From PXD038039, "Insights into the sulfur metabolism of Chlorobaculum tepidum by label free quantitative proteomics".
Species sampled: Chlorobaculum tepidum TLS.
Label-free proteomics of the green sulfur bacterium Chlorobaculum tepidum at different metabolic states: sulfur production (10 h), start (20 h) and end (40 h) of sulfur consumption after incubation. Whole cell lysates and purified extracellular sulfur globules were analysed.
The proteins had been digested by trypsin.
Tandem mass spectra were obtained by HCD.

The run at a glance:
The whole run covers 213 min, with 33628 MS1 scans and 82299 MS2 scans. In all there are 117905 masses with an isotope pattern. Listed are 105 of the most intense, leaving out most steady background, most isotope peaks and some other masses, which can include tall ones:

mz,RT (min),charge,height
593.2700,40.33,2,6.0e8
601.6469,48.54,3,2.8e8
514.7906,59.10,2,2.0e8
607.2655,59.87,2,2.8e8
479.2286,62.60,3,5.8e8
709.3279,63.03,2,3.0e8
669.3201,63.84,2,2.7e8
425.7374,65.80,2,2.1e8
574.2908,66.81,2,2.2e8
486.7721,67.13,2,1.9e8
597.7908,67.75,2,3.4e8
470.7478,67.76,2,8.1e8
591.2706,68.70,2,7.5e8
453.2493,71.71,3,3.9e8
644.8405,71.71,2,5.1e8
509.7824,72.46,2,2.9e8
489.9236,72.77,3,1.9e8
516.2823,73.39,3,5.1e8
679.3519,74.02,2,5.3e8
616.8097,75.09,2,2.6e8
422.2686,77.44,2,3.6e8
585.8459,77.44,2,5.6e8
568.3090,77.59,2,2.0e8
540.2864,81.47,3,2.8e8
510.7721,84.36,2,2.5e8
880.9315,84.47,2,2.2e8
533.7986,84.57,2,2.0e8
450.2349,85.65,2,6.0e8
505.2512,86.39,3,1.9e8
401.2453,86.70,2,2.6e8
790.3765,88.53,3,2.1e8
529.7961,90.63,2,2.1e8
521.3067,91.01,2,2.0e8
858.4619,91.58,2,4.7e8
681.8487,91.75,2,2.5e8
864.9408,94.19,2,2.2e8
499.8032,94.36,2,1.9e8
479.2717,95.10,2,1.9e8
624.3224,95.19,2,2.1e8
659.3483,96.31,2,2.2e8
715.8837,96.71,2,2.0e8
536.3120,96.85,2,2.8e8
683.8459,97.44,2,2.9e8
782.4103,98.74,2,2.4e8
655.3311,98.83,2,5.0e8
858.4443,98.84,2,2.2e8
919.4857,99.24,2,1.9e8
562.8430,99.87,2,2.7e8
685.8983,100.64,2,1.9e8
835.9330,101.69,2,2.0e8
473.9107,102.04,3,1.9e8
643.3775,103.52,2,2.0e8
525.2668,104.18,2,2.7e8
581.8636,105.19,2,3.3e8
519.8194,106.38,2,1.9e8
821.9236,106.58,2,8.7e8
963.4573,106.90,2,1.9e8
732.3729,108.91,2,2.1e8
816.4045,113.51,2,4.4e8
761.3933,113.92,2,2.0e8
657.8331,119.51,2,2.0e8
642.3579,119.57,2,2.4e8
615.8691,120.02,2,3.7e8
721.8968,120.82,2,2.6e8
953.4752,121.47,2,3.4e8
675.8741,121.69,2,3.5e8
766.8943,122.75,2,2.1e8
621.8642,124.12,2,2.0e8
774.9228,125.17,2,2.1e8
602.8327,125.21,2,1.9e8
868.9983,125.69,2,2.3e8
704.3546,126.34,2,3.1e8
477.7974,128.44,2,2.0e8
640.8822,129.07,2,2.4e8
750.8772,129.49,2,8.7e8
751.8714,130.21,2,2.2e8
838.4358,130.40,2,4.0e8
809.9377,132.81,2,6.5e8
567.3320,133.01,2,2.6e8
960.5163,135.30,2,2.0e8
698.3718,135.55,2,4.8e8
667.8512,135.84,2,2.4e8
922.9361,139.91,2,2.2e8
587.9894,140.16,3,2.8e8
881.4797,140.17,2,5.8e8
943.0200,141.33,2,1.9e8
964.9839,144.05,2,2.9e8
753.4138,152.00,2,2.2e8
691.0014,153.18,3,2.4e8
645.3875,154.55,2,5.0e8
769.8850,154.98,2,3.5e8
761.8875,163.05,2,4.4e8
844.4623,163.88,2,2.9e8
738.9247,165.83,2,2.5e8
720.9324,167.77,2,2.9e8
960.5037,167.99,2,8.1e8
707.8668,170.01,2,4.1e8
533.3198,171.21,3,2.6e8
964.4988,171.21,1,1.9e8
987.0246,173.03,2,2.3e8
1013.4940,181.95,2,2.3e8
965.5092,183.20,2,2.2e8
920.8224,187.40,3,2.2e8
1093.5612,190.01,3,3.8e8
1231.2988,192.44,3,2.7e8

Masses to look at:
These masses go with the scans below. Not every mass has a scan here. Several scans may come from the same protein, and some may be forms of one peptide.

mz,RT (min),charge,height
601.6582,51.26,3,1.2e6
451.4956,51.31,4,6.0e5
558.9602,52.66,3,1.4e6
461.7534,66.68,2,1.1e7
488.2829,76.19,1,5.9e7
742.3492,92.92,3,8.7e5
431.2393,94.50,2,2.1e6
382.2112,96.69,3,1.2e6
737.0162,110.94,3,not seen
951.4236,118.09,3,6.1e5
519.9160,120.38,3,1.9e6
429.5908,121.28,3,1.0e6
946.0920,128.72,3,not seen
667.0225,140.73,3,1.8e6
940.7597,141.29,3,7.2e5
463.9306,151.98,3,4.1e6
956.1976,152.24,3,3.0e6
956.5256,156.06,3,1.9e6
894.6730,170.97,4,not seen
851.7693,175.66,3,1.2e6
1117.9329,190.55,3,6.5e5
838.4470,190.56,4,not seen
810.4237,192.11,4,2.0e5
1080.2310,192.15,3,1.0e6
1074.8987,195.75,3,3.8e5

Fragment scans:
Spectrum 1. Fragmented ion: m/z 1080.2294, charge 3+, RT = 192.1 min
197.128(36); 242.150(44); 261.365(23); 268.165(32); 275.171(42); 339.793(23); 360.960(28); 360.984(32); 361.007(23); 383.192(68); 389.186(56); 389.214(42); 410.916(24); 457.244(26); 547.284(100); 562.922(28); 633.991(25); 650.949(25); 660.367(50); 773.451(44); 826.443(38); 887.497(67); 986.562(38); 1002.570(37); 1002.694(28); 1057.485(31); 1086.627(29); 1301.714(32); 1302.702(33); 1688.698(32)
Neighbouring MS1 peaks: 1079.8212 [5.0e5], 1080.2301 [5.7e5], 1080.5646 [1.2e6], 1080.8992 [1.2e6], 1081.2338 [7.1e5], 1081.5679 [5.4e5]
Annotation:
mz,ion
275.171,y3 +AGK
389.214,y4 +N
547.284,y6 +SA
660.367,y7 +I
773.451,y8 +I
887.497,y9 +N
986.562,y10 +V
1301.714,y13 +SEV
242.150,b3 +AGI
389.186,b4 +M[Oxidation]
826.443,b9
197.128,PV internal
268.165,PVA internal
383.192,PVAD internal
Proposed peptide: AGIM[Oxidation]PGGLITAINGSPVADWSEVVNIISANAGK
Estimated confidence: strong
From: Zinc metalloprotease (CT0124, Q8KG44)

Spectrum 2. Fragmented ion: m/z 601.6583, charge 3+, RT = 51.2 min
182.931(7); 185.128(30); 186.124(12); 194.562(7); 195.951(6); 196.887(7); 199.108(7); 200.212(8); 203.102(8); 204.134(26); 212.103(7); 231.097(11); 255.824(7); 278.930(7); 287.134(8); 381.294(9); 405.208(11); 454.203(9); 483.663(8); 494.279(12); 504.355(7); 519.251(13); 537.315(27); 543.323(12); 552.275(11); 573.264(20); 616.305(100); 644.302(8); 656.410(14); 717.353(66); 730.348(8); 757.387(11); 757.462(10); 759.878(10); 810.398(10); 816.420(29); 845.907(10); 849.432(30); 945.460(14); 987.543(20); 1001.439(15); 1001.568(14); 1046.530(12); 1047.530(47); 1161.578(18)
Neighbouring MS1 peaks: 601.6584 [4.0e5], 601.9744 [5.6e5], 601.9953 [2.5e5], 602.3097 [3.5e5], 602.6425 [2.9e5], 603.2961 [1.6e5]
Annotation:
mz,ion
204.134,y2 +GK
405.208,y4 +NS
519.251,y5 +N
616.305,y6 +P
717.353,y7 +T
816.420,y8 +V
945.460,y9 +E
543.323,b5
656.410,b6 +I
757.462,b7 +T
987.543,b9 +TE
494.279,b9++
186.124,y2-H2O
199.108,TP internal
203.102,TT internal
212.103,PN internal
231.097,TE internal
287.134,GQT internal
Proposed peptide: KKGQTITTEVTPNNSGK
Estimated confidence: very strong
From: Zinc metalloprotease (CT0124, Q8KG44)

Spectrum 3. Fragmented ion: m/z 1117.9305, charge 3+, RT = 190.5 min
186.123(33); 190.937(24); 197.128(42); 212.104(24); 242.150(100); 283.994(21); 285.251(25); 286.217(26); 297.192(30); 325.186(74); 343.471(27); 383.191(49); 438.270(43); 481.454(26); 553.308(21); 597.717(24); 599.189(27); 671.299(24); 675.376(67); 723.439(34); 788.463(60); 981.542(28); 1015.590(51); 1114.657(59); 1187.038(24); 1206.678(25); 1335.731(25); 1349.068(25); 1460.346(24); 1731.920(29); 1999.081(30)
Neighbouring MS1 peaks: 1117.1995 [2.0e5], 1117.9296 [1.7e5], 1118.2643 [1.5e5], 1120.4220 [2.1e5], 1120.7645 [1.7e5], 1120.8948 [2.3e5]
Annotation:
mz,ion
675.376,y7
788.463,y8 +I
1015.590,y10 +NI
1114.657,y11 +V
242.150,b3 +AGI
212.104,PGG internal
325.186,PGGL internal
383.191,PVAD internal
438.270,PGGLI internal
Proposed peptide: AGIMPGGLITAINGSPVADWSEVVNIISANAGKK isolated at M+1
Estimated confidence: weak
Alternative assignments: AGIMPGGLITAIN[Deamidated]GSPVADWSEVVNIISANAGKK (very weak)
Deamidation and a 13C precursor both add about 1 Da.
From: Zinc metalloprotease (CT0124, Q8KG44), if the peptide is right

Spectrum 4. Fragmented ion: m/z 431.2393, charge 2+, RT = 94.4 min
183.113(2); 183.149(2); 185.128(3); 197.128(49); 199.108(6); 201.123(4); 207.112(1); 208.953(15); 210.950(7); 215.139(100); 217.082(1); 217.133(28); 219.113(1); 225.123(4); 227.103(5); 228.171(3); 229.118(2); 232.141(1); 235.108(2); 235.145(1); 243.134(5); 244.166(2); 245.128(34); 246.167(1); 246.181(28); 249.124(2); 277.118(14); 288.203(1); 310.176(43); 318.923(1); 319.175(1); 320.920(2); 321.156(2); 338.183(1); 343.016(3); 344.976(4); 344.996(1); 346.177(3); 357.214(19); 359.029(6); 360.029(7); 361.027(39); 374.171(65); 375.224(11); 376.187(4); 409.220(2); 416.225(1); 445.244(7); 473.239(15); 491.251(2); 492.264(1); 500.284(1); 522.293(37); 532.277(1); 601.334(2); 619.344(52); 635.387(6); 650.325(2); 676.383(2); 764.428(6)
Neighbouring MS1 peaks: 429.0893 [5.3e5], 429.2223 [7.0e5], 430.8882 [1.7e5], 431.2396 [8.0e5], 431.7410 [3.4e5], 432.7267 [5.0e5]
Annotation:
mz,ion
246.181,y2 +VK
375.224,y3 +E
522.293,y4 +F
619.344,y5 +P
310.176,y5++
243.134,b2 +EI
228.171,y2-H2O
357.214,y3-H2O
601.334,y5-H2O
225.123,b2-H2O
215.139,a2
201.123,EV-CO internal
217.133,PF-CO internal
229.118,EV internal
245.128,PF internal
249.124,FE-CO internal
277.118,FE internal
374.171,PFE internal
376.187,FEV internal
473.239,PFEV internal
Proposed peptide: EIPFEVK
Estimated confidence: very strong
From: Zinc metalloprotease (CT0124, Q8KG44)

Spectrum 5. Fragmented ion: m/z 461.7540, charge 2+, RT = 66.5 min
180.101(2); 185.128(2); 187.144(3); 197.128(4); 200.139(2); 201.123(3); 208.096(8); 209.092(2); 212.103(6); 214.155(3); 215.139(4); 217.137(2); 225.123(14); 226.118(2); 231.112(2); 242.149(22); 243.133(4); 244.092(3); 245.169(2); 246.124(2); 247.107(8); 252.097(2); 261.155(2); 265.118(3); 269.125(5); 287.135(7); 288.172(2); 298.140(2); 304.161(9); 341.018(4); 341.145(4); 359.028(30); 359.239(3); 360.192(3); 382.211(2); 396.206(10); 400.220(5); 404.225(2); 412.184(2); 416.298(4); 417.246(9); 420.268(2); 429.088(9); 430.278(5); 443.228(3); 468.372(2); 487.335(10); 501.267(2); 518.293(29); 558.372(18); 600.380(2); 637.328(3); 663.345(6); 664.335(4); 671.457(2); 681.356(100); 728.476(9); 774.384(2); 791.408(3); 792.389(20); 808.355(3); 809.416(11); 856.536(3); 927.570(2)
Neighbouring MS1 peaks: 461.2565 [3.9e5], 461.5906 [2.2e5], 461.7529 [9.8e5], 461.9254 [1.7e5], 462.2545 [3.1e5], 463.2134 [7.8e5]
Annotation:
mz,ion
304.161,y2 +ER
417.246,y3 +I
518.293,y4 +T
681.356,y5 +Y
809.416,y6 +Q
242.149,b2 +LQ
287.135,y2-NH3
400.220,y3-NH3
501.267,y4-NH3
663.345,y5-H2O
664.335,y5-NH3
791.408,y6-H2O
792.389,y6-NH3
396.206,y6-H2O++
225.123,b2-NH3
214.155,a2
187.144,TI-CO internal
197.128,TI-H2O internal
215.139,TI internal
243.133,IE internal
247.107,YT-H2O internal
265.118,YT internal
Proposed peptide: LQYTIER
Estimated confidence: very strong
From: Zinc metalloprotease (CT0124, Q8KG44)
Probable second peptide in the scan: GGPNEAQGLAAIRK [z=3] - b3 212.103, y3 416.298, y4 487.335, y5 558.372, y6 671.457, y7 728.476, y8 856.536, y9 927.570

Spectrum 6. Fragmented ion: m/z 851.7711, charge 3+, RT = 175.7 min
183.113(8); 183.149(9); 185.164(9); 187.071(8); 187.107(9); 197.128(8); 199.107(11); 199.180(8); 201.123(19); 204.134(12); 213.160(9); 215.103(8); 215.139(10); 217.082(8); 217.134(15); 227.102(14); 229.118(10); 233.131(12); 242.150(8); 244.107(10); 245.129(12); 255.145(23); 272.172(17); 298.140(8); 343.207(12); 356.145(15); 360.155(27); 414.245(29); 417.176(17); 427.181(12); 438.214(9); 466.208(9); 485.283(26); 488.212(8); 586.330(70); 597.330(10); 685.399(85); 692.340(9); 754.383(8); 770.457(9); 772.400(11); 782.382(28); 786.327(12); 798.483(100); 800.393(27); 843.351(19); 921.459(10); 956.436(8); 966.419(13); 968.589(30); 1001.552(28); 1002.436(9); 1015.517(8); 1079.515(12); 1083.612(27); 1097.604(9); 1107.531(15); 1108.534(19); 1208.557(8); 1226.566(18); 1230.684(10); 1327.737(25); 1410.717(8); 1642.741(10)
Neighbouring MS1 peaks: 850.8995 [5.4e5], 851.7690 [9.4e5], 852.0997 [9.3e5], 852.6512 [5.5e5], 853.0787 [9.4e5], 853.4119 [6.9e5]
Annotation:
mz,ion
272.172,y2 +PR
343.207,y3 +A
414.245,y4 +A
485.283,y5 +A
586.330,y6 +T
685.399,y7 +V
798.483,y8 +I
968.589,y10 +GI
1083.612,y11 +D
1230.684,y12 +F
1327.737,y13 +P
800.393,b8
1226.566,b12
1642.741,b16
255.145,y2-NH3
782.382,b8-H2O
1208.557,b12-H2O
772.400,a8
183.113,VT-H2O internal
185.164,IV-CO internal
197.128,TL-H2O internal
199.107,PE-CO internal
201.123,VT internal
213.160,IV internal
215.139,TL internal
217.134,PF-CO internal
227.102,PE internal
244.107,GW internal
245.129,PF internal
298.140,EAP internal
356.145,PEE internal
360.155,PFD internal
417.176,PFDG internal
427.181,PEEA internal
Proposed peptide: LGDGTLGWPEEAPFDGIIVTAAAPR
Estimated confidence: very strong
From: Protein-L-isoaspartate O-methyltransferase (pcm, Q8KFW8)

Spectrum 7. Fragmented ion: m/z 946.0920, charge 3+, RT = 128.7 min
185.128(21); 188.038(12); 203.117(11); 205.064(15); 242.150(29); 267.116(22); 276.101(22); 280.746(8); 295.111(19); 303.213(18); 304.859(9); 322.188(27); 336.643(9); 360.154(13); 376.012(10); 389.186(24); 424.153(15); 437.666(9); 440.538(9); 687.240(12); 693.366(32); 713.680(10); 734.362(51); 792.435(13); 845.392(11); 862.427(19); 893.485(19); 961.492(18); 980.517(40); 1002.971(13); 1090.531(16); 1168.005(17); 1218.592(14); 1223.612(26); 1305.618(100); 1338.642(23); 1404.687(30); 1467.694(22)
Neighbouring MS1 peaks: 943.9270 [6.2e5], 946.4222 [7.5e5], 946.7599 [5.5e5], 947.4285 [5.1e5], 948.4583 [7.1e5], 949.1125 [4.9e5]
Annotation:
mz,ion
322.188,y2 +FR
734.362,y5 +PWE
862.427,y6 +Q
961.492,y7 +V
1090.531,y8 +E
1218.592,y9 +Q
1305.618,y10 +S
1404.687,y11 +V
1168.005,y19++
185.128,b2 +IA
242.150,b3 +G
389.186,b4 +M[Oxidation]
845.392,y6-NH3
205.064,GM[Oxidation] internal
276.101,AGM[Oxidation] internal
Proposed peptide: IAGM[Oxidation]IDESMDTDHVSQEVQPWEFR
Estimated confidence: very strong
From: Zinc metalloprotease (CT0124, Q8KG44)

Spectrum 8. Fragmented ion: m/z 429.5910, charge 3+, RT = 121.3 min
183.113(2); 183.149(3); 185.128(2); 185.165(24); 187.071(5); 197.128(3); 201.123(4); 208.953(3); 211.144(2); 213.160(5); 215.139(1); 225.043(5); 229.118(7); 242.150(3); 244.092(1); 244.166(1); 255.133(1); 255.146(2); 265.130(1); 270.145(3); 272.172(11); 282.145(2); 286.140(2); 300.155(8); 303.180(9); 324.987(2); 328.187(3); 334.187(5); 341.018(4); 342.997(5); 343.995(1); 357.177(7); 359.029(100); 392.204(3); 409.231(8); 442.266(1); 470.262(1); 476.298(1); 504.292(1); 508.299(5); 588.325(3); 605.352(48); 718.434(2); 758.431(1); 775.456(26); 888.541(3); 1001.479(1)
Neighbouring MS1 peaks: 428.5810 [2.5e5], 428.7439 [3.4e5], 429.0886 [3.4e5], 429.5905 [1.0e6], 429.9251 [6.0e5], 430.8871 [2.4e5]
Annotation:
mz,ion
272.172,y2 +PR
409.231,y3 +H
508.299,y4 +V
605.352,y5 +P
303.180,y5++
718.434,y6 +L
775.456,y7 +G
888.541,y8 +L
213.160,b2 +VL
328.187,b3 +D
255.146,y2-NH3
392.204,y3-NH3
588.325,y5-NH3
758.431,y7-NH3
185.165,a2
183.149,LP-CO internal
185.128,AL internal
187.071,DA internal
197.128,PV internal
201.123,LD-CO internal
211.144,LP internal
229.118,LD internal
242.150,ALG internal
300.155,LDA internal
334.187,PVH internal
357.177,DALG internal
Proposed peptide: VLDALGLPVHPR
Estimated confidence: very strong
From: Protein-L-isoaspartate O-methyltransferase (pcm, Q8KFW8)

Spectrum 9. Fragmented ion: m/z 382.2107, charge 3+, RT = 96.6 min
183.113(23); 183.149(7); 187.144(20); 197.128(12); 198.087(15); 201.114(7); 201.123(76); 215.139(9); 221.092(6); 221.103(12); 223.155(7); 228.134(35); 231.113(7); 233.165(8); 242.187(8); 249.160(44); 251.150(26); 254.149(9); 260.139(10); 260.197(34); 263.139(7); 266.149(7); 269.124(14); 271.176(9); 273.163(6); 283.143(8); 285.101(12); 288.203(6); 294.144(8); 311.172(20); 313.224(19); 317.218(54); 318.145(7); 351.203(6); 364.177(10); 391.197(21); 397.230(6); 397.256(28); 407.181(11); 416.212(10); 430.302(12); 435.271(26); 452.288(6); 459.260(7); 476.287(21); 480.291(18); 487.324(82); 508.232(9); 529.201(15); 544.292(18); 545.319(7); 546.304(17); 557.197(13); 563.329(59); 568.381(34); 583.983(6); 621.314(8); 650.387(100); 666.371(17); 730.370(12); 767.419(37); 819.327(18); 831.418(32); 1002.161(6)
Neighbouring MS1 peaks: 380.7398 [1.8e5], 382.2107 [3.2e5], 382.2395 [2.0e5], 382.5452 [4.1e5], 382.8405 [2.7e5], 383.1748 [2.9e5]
Annotation:
mz,ion
260.197,y2 +LK
397.256,y3 +H
544.292,y4 +M[Oxidation]
730.370,y5 +W
831.418,y6 +T
416.212,y6++
215.139,b2 +LT
242.187,y2-H2O
480.291,y4-CH4SO
666.371,y5-CH4SO
767.419,y6-CH4SO
197.128,b2-H2O
187.144,a2
Proposed peptide: LTVTWM[Oxidation]HLK
Estimated confidence: strong
From: Zinc metalloprotease (CT0124, Q8KG44)
Probable second peptide in the scan: IYGLGLK [z=2] - y3 317.218, y4 430.302, y5 487.324, y6 650.387

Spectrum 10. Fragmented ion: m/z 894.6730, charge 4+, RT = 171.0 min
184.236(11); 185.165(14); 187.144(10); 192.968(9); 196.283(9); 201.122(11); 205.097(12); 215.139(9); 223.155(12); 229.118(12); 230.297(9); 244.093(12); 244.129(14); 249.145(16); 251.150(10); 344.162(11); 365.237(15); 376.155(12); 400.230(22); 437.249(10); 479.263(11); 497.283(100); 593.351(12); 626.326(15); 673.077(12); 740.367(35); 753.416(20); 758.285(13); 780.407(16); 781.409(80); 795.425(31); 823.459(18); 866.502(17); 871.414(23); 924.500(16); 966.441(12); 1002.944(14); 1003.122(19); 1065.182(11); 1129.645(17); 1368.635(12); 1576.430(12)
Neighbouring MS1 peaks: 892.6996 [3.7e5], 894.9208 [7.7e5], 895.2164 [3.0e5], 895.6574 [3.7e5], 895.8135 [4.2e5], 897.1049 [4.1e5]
Annotation: none made
Proposed peptide: unassigned

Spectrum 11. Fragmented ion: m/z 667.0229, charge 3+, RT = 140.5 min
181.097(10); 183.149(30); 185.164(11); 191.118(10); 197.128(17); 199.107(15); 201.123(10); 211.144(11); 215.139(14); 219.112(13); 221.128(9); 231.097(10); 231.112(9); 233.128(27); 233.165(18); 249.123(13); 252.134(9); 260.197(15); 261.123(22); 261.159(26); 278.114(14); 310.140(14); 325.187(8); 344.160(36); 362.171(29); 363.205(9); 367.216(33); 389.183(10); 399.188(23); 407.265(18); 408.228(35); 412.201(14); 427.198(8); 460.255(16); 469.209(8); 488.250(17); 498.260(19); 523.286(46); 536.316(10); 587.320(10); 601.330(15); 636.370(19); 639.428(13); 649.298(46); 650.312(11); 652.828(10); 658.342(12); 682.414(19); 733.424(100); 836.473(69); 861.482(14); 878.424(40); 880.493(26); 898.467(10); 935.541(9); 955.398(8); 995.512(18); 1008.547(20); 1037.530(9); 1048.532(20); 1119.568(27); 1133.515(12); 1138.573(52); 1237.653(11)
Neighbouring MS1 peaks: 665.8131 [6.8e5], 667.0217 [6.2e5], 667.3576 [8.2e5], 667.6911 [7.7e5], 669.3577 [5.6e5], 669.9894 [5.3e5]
Annotation:
mz,ion
523.286,y5
636.370,y6 +I
733.424,y7 +P
367.216,y7++
880.493,y8 +F
1008.547,y10 +GA
658.342,b6
878.424,b8 +YG
1048.532,b10 +IG
1119.568,b11 +A
278.114,GGY internal
325.187,PIGG internal
488.250,PIGGY internal
587.320,PIGGYV internal
Proposed peptide: KIGETEYGIGAFPIGGYVK
Estimated confidence: strong
From: Zinc metalloprotease (CT0124, Q8KG44)

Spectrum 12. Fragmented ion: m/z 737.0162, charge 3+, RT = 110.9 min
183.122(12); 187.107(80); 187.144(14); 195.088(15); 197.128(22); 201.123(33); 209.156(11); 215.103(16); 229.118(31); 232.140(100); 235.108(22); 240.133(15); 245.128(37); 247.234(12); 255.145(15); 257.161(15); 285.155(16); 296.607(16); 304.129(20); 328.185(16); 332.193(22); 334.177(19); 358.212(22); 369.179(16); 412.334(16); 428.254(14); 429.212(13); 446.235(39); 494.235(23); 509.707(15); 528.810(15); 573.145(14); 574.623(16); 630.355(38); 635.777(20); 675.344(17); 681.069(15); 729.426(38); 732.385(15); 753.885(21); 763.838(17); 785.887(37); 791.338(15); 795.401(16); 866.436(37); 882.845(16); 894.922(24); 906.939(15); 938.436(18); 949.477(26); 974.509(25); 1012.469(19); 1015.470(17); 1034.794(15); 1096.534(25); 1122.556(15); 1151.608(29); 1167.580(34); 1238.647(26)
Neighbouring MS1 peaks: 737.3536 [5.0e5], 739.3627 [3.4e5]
Annotation:
mz,ion
332.193,y3 +GQK
446.235,y4 +N
630.355,y6 +AI
729.426,y7 +V
1151.608,y11
1238.647,y12 +S
785.887,y15++ +GM[Oxidation]Q
894.922,y17++ +SM
938.436,y18++ +S
187.107,b2 +SV
334.177,b3 +F
257.161,y2-H2O
429.212,y4-NH3
675.344,y13-NH3++
753.885,y15-CH4SO++
285.155,ING internal
Proposed peptide: SVFSSMGM[Oxidation]QSGDHLVAINGQK
Estimated confidence: strong
From: Zinc metalloprotease (CT0124, Q8KG44)

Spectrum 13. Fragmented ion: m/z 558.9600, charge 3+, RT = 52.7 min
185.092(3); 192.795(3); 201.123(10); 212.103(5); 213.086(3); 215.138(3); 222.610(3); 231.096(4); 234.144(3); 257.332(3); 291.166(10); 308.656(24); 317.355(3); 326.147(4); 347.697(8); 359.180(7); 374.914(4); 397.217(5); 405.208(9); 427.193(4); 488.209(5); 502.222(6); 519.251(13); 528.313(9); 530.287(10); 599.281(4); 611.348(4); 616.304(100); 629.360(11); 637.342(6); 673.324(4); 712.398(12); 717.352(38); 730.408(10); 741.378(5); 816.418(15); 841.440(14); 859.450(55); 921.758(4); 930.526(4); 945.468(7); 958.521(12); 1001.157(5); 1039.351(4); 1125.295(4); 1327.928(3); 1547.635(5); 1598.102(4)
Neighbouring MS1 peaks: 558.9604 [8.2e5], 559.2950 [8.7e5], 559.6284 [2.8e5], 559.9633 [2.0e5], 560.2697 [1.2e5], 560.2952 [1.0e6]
Relative to scan 2, the neutral mass is about 128.09 Da lighter. The peaks in common include that scan's y4, y5, y6, y7, y8 and y9. Moved by the same mass: scan 2's b6 to 528.313 (b5 here), b7 to 629.360 (b6 here), b9 to 859.450 (b8 here).
Annotation:
mz,ion
291.166,y3 +SGK
405.208,y4 +N
519.251,y5 +N
616.304,y6 +P
308.656,y6++
717.352,y7 +T
359.180,y7++
816.418,y8 +V
945.468,y9 +E
528.313,b5
629.360,b6 +T
730.408,b7 +T
859.450,b8 +E
958.521,b9 +V
530.287,b10++ +T
502.222,y5-NH3
599.281,y6-NH3
397.217,b4-H2O
611.348,b6-H2O
712.398,b7-H2O
841.440,b8-H2O
930.526,a9
201.123,VT internal
212.103,PN internal
213.086,TE-H2O internal
215.138,TI internal
231.096,TE internal
326.147,PNN internal
427.193,TPNN internal
Proposed peptide: KGQTITTEVTPNNSGK
Estimated confidence: very strong
From: Zinc metalloprotease (CT0124, Q8KG44)

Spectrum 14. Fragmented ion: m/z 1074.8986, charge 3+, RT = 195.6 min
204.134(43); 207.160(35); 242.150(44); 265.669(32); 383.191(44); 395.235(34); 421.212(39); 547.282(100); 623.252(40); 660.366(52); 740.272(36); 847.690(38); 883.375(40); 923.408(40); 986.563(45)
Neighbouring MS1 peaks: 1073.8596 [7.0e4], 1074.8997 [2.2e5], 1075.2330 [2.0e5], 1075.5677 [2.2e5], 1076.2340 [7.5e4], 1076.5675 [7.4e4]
Against scan 1, this peptide measures about 15.99 Da lighter. Shared peaks include scan 1's b3, y6, y7 and y10.
Annotation:
mz,ion
204.134,y2 +GK
547.282,y6
660.366,y7 +I
986.563,y10 +VNI
242.150,b3 +AGI
383.191,PVAD internal
Proposed peptide: AGIMPGGLITAINGSPVADWSEVVNIISANAGK
Estimated confidence: weak
From: Zinc metalloprotease (CT0124, Q8KG44), if the peptide is right

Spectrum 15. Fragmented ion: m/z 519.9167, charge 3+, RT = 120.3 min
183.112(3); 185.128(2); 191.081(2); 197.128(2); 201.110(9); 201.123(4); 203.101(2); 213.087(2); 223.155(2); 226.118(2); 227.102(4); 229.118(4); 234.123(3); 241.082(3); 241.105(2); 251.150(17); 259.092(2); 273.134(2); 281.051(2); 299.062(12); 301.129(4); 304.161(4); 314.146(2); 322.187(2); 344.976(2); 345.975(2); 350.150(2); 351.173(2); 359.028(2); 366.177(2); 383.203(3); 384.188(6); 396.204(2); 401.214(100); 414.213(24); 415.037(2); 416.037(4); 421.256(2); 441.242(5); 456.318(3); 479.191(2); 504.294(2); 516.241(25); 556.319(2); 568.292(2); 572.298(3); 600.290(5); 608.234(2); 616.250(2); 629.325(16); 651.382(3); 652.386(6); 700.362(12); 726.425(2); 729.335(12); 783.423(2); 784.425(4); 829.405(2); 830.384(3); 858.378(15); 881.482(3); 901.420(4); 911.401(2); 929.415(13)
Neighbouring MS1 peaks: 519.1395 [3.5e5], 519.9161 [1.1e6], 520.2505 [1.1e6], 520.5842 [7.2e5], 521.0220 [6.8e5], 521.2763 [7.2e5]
Annotation:
mz,ion
304.161,y2 +ER
401.214,y3 +P
201.110,y3++
516.241,y4 +D
629.325,y5 +L
700.362,y6 +A
829.405,y7 +E
251.150,b2 +LH
414.213,b3 +Y
600.290,b4 +W
729.335,b5 +E
858.378,b6 +E
929.415,b7 +A
383.203,y3-H2O
384.188,y3-NH3
396.204,b3-H2O
911.401,b7-H2O
223.155,a2
572.298,a4
830.384,a6
901.420,a7
185.128,AL internal
201.123,LD-CO internal
213.087,DP internal
227.102,PE internal
229.118,LD internal
241.082,EE-H2O internal
259.092,EE internal
273.134,HY-CO internal
301.129,HY internal
350.150,YW internal
479.191,YWE internal
608.234,YWEE internal
616.250,HYWE internal
Proposed peptide: LHYWEEALDPER
Estimated confidence: very strong
From: Zinc metalloprotease (CT0124, Q8KG44)

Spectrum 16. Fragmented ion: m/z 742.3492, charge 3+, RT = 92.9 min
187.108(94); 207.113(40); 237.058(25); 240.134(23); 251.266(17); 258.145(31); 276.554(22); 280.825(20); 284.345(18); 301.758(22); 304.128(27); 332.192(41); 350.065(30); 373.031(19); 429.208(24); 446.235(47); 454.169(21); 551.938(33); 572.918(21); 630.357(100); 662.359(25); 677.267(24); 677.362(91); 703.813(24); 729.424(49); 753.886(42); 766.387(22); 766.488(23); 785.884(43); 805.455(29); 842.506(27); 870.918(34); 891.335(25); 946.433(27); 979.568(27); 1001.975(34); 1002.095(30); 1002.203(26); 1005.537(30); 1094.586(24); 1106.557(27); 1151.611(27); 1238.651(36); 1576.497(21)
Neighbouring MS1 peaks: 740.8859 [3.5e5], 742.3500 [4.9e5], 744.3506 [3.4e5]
Against scan 12, this peptide measures about 16.00 Da heavier. Recurring here: scan 12's b2, y3, y4, y6, y7, y11, y12 and y15++. Shifted by that mass, divided by the ion's charge: scan 12's y18++ to 946.433.
Annotation:
mz,ion
332.192,y3 +GQK
446.235,y4 +N
630.357,y6 +AI
729.424,y7 +V
842.506,y8 +L
979.568,y9 +H
1094.586,y10 +D
1151.611,y11 +G
1238.651,y12 +S
785.884,y15++ +GM[Oxidation]Q
946.433,y18++ +SSM[Oxidation]
187.108,b2 +SV
258.145,y2-NH3
429.208,y4-NH3
753.886,y15-CH4SO++
Proposed peptide: SVFSSM[Oxidation]GM[Oxidation]QSGDHLVAINGQK
Estimated confidence: very strong
From: Zinc metalloprotease (CT0124, Q8KG44)

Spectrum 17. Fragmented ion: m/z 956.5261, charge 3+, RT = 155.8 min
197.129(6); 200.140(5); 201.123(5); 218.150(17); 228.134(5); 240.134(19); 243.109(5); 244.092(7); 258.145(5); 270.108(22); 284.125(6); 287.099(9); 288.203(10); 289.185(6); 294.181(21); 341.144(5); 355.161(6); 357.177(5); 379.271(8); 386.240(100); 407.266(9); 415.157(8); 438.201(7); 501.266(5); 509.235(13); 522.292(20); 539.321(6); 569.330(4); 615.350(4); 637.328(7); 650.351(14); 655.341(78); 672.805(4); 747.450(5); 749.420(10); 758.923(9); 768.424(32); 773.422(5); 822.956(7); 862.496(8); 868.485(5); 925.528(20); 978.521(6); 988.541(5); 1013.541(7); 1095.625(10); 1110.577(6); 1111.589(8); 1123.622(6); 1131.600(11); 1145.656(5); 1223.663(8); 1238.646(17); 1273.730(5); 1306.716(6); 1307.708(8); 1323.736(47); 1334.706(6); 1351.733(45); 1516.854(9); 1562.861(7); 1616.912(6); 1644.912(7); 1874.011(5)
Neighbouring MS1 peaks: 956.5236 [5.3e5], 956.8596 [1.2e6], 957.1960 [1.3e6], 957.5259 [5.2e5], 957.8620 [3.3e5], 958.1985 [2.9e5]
Annotation:
mz,ion
218.150,y2 +AK
289.185,y3 +A
386.240,y4 +P
501.266,y5 +D
655.341,y7 +PG
768.424,y8 +L
1110.577,y11 +DQV
1223.663,y12 +I
758.923,y15++ +PPV
228.134,b2 +IN
1351.733,b13
773.422,b15++ +PP
1644.912,b16 +V
822.956,b16++
201.123,y2-NH3
637.328,y7-H2O
978.521,y10-NH3
1334.706,b13-NH3
200.140,a2
1323.736,a13
1616.912,a16
197.129,VP internal
240.134,PAA internal
244.092,N[Deamidated]Q internal
258.145,SIG internal
270.108,PGD internal
284.125,DPA internal
287.099,NGN[Deamidated] internal
294.181,VPP internal
341.144,GDPA internal
355.161,DPAA internal
357.177,IDQ internal
407.266,PPVI internal
415.157,NGN[Deamidated]Q internal
438.201,PGDPA internal
509.235,PGDPAA internal
522.292,PPVID internal
650.351,PPVIDQ internal
1111.589,y11 iso1
Proposed peptide: INGN[Deamidated]QSIGIRPTVPPVIDQVLPGDPAAK
Estimated confidence: very weak
Alternative assignments: IN[Deamidated]GNQSIGIRPTVPPVIDQVLPGDPAAK (very weak); INGNQ[Deamidated]SIGIRPTVPPVIDQVLPGDPAAK (very weak)
The fragments leave the site open.
From: Zinc metalloprotease (CT0124, Q8KG44)

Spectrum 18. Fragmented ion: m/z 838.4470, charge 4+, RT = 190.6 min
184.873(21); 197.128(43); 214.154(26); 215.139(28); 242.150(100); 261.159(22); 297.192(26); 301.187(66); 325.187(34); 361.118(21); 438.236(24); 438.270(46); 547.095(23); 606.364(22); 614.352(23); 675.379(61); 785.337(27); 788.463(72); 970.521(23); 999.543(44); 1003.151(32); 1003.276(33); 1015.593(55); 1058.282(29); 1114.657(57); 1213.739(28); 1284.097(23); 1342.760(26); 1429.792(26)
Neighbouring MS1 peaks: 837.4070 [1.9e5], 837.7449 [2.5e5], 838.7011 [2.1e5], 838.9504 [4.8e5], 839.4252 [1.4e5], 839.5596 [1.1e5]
Annotation:
mz,ion
675.379,y7
788.463,y8 +I
301.187,y9+++ +I
1015.593,y10 +N
1114.657,y11 +V
1213.739,y12 +V
1342.760,y13 +E
1429.792,y14 +S
999.543,y19++
242.150,b3 +AGI
214.154,a3
197.128,PV internal
215.139,IT internal
325.187,PGGL internal
438.270,PGGLI internal
Proposed peptide: AGIMPGGLITAINGSPVADWSEVVNIISANAGKK
Estimated confidence: strong
From: Zinc metalloprotease (CT0124, Q8KG44)

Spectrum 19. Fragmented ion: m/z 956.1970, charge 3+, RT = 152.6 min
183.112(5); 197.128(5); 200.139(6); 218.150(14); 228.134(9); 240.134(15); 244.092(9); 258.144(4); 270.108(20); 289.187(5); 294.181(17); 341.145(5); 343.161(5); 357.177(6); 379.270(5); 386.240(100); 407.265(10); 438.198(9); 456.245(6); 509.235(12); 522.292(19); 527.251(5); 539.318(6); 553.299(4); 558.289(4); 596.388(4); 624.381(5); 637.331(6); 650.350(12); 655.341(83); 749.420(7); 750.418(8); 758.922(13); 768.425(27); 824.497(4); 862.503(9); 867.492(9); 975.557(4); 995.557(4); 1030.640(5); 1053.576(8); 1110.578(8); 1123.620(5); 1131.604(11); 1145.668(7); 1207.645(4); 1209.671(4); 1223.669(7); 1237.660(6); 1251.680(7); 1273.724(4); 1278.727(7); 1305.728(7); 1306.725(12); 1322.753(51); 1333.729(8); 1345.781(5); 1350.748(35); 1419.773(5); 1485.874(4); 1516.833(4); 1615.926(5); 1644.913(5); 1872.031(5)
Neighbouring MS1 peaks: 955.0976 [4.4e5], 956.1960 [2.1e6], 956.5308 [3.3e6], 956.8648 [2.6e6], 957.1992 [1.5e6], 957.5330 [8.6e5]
Annotation:
mz,ion
218.150,y2 +AK
289.187,y3 +A
386.240,y4 +P
558.289,y6 +GD
655.341,y7 +P
768.425,y8 +L
867.492,y9 +V
995.557,y10 +Q
1110.578,y11 +D
1223.669,y12 +I
1419.773,y14 +PV
1516.833,y15 +P
758.922,y15++
228.134,b2 +IN
527.251,b5 +GNQ
1053.576,b10
1251.680,b12 +PT
1350.748,b13 +V
1872.031,b18
637.331,y7-H2O
750.418,y8-H2O
1333.729,b13-NH3
200.139,a2
1322.753,a13
197.128,VP internal
240.134,PAA internal
244.092,DQ internal
258.144,SIG internal
270.108,PGD internal
294.181,VPP internal
341.145,GDPA internal
343.161,DQV internal
357.177,IDQ internal
407.265,PPVI internal
438.198,PGDPA internal
456.245,VIDQ internal
509.235,PGDPAA internal
522.292,PPVID internal
553.299,PVIDQ internal
650.350,PPVIDQ internal
Proposed peptide: INGNQSIGIRPTVPPVIDQVLPGDPAAK
Estimated confidence: very strong
From: Zinc metalloprotease (CT0124, Q8KG44)

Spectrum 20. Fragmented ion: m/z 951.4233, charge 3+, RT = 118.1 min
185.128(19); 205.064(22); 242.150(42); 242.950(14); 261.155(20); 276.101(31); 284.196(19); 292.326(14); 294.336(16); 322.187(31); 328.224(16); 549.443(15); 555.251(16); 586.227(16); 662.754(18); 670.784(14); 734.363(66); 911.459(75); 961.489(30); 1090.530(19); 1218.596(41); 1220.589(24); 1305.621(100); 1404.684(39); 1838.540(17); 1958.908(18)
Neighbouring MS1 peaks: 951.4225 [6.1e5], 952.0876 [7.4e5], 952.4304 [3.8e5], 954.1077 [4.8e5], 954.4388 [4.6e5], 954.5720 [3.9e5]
Compared with scan 7, the neutral mass is about 15.99 Da heavier. Shared peaks include scan 7's b3, y2, y5, y7, y8, y9, y10 and y11.
Annotation:
mz,ion
322.187,y2 +FR
734.363,y5 +PWE
961.489,y7 +VQ
1090.530,y8 +E
1218.596,y9 +Q
1305.621,y10 +S
1404.684,y11 +V
185.128,b2 +IA
242.150,b3 +G
205.064,GM[Oxidation] internal
276.101,AGM[Oxidation] internal
Proposed peptide: IAGM[Oxidation]IDESM[Oxidation]DTDHVSQEVQPWEFR
Estimated confidence: strong
From: Zinc metalloprotease (CT0124, Q8KG44)

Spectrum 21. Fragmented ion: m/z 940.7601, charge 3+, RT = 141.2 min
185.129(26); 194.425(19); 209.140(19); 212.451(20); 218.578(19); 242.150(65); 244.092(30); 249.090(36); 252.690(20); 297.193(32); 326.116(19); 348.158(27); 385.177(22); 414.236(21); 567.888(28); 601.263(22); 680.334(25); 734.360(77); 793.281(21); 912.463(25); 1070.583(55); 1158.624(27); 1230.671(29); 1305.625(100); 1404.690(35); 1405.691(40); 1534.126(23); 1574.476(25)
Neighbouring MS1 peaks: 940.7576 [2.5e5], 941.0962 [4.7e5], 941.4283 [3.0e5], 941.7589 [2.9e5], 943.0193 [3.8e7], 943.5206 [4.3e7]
Relative to scan 7, this peptide measures about 16.00 Da lighter. Recurring here: scan 7's b2, b3, y5, y10 and y11.
Annotation:
mz,ion
734.360,y5
1305.625,y10
1404.690,y11 +V
185.129,b2 +IA
242.150,b3 +G
1405.691,y11 iso1
Proposed peptide: IAGMIDESMDTDHVSQEVQPWEFR
Estimated confidence: weak
From: Zinc metalloprotease (CT0124, Q8KG44), if the peptide is right

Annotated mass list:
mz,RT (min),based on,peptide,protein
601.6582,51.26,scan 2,KKGQTITTEVTPNNSGK,Zinc metalloprotease (Q8KG44)
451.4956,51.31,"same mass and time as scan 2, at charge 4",KKGQTITTEVTPNNSGK,Zinc metalloprotease (Q8KG44)
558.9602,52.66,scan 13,KGQTITTEVTPNNSGK,Zinc metalloprotease (Q8KG44)
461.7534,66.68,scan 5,LQYTIER,Zinc metalloprotease (Q8KG44)
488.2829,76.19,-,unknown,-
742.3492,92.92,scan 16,SVFSSM[Oxidation]GM[Oxidation]QSGDHLVAINGQK,Zinc metalloprotease (Q8KG44)
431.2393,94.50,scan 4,EIPFEVK,Zinc metalloprotease (Q8KG44)
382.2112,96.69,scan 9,LTVTWM[Oxidation]HLK,Zinc metalloprotease (Q8KG44)
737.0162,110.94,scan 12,SVFSSMGM[Oxidation]QSGDHLVAINGQK,Zinc metalloprotease (Q8KG44)
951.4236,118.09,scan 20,IAGM[Oxidation]IDESM[Oxidation]DTDHVSQEVQPWEFR,Zinc metalloprotease (Q8KG44)
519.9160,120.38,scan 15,LHYWEEALDPER,Zinc metalloprotease (Q8KG44)
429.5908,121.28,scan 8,VLDALGLPVHPR,pcm
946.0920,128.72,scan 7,IAGM[Oxidation]IDESMDTDHVSQEVQPWEFR,Zinc metalloprotease (Q8KG44)
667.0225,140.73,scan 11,KIGETEYGIGAFPIGGYVK,Zinc metalloprotease (Q8KG44)
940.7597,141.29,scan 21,IAGMIDESMDTDHVSQEVQPWEFR (uncertain),"Zinc metalloprotease (Q8KG44), if the peptide is right"
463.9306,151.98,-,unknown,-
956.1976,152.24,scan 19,INGNQSIGIRPTVPPVIDQVLPGDPAAK,Zinc metalloprotease (Q8KG44)
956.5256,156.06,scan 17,INGN[Deamidated]QSIGIRPTVPPVIDQVLPGDPAAK (site uncertain),Zinc metalloprotease (Q8KG44)
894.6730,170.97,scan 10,unknown,-
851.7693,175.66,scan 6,LGDGTLGWPEEAPFDGIIVTAAAPR,pcm
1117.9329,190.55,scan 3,AGIMPGGLITAINGSPVADWSEVVNIISANAGKK isolated at M+1 (uncertain),"Zinc metalloprotease (Q8KG44), if the peptide is right"
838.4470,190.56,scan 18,AGIMPGGLITAINGSPVADWSEVVNIISANAGKK,Zinc metalloprotease (Q8KG44)
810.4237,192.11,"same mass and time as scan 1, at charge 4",AGIM[Oxidation]PGGLITAINGSPVADWSEVVNIISANAGK,Zinc metalloprotease (Q8KG44)
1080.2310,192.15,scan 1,AGIM[Oxidation]PGGLITAINGSPVADWSEVVNIISANAGK,Zinc metalloprotease (Q8KG44)
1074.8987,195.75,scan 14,AGIMPGGLITAINGSPVADWSEVVNIISANAGK (uncertain),"Zinc metalloprotease (Q8KG44), if the peptide is right"

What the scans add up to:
- Scans 1, 2, 4, 5, 7, 9, 11, 12, 13, 15, 16, 17, 18, 19 and 20: 12 peptides of Zinc metalloprotease (CT0124, Q8KG44). These scans cover residues 54-96, 146-178, 184-190, 207-277, 291-307 and 421-427 of its 453 residues. Scans 3, 14 and 21 may belong here too.
- Scans 6 and 8: 2 peptides of Protein-L-isoaspartate O-methyltransferase (pcm, Q8KFW8). These scans cover residues 116-152 of its 213 residues.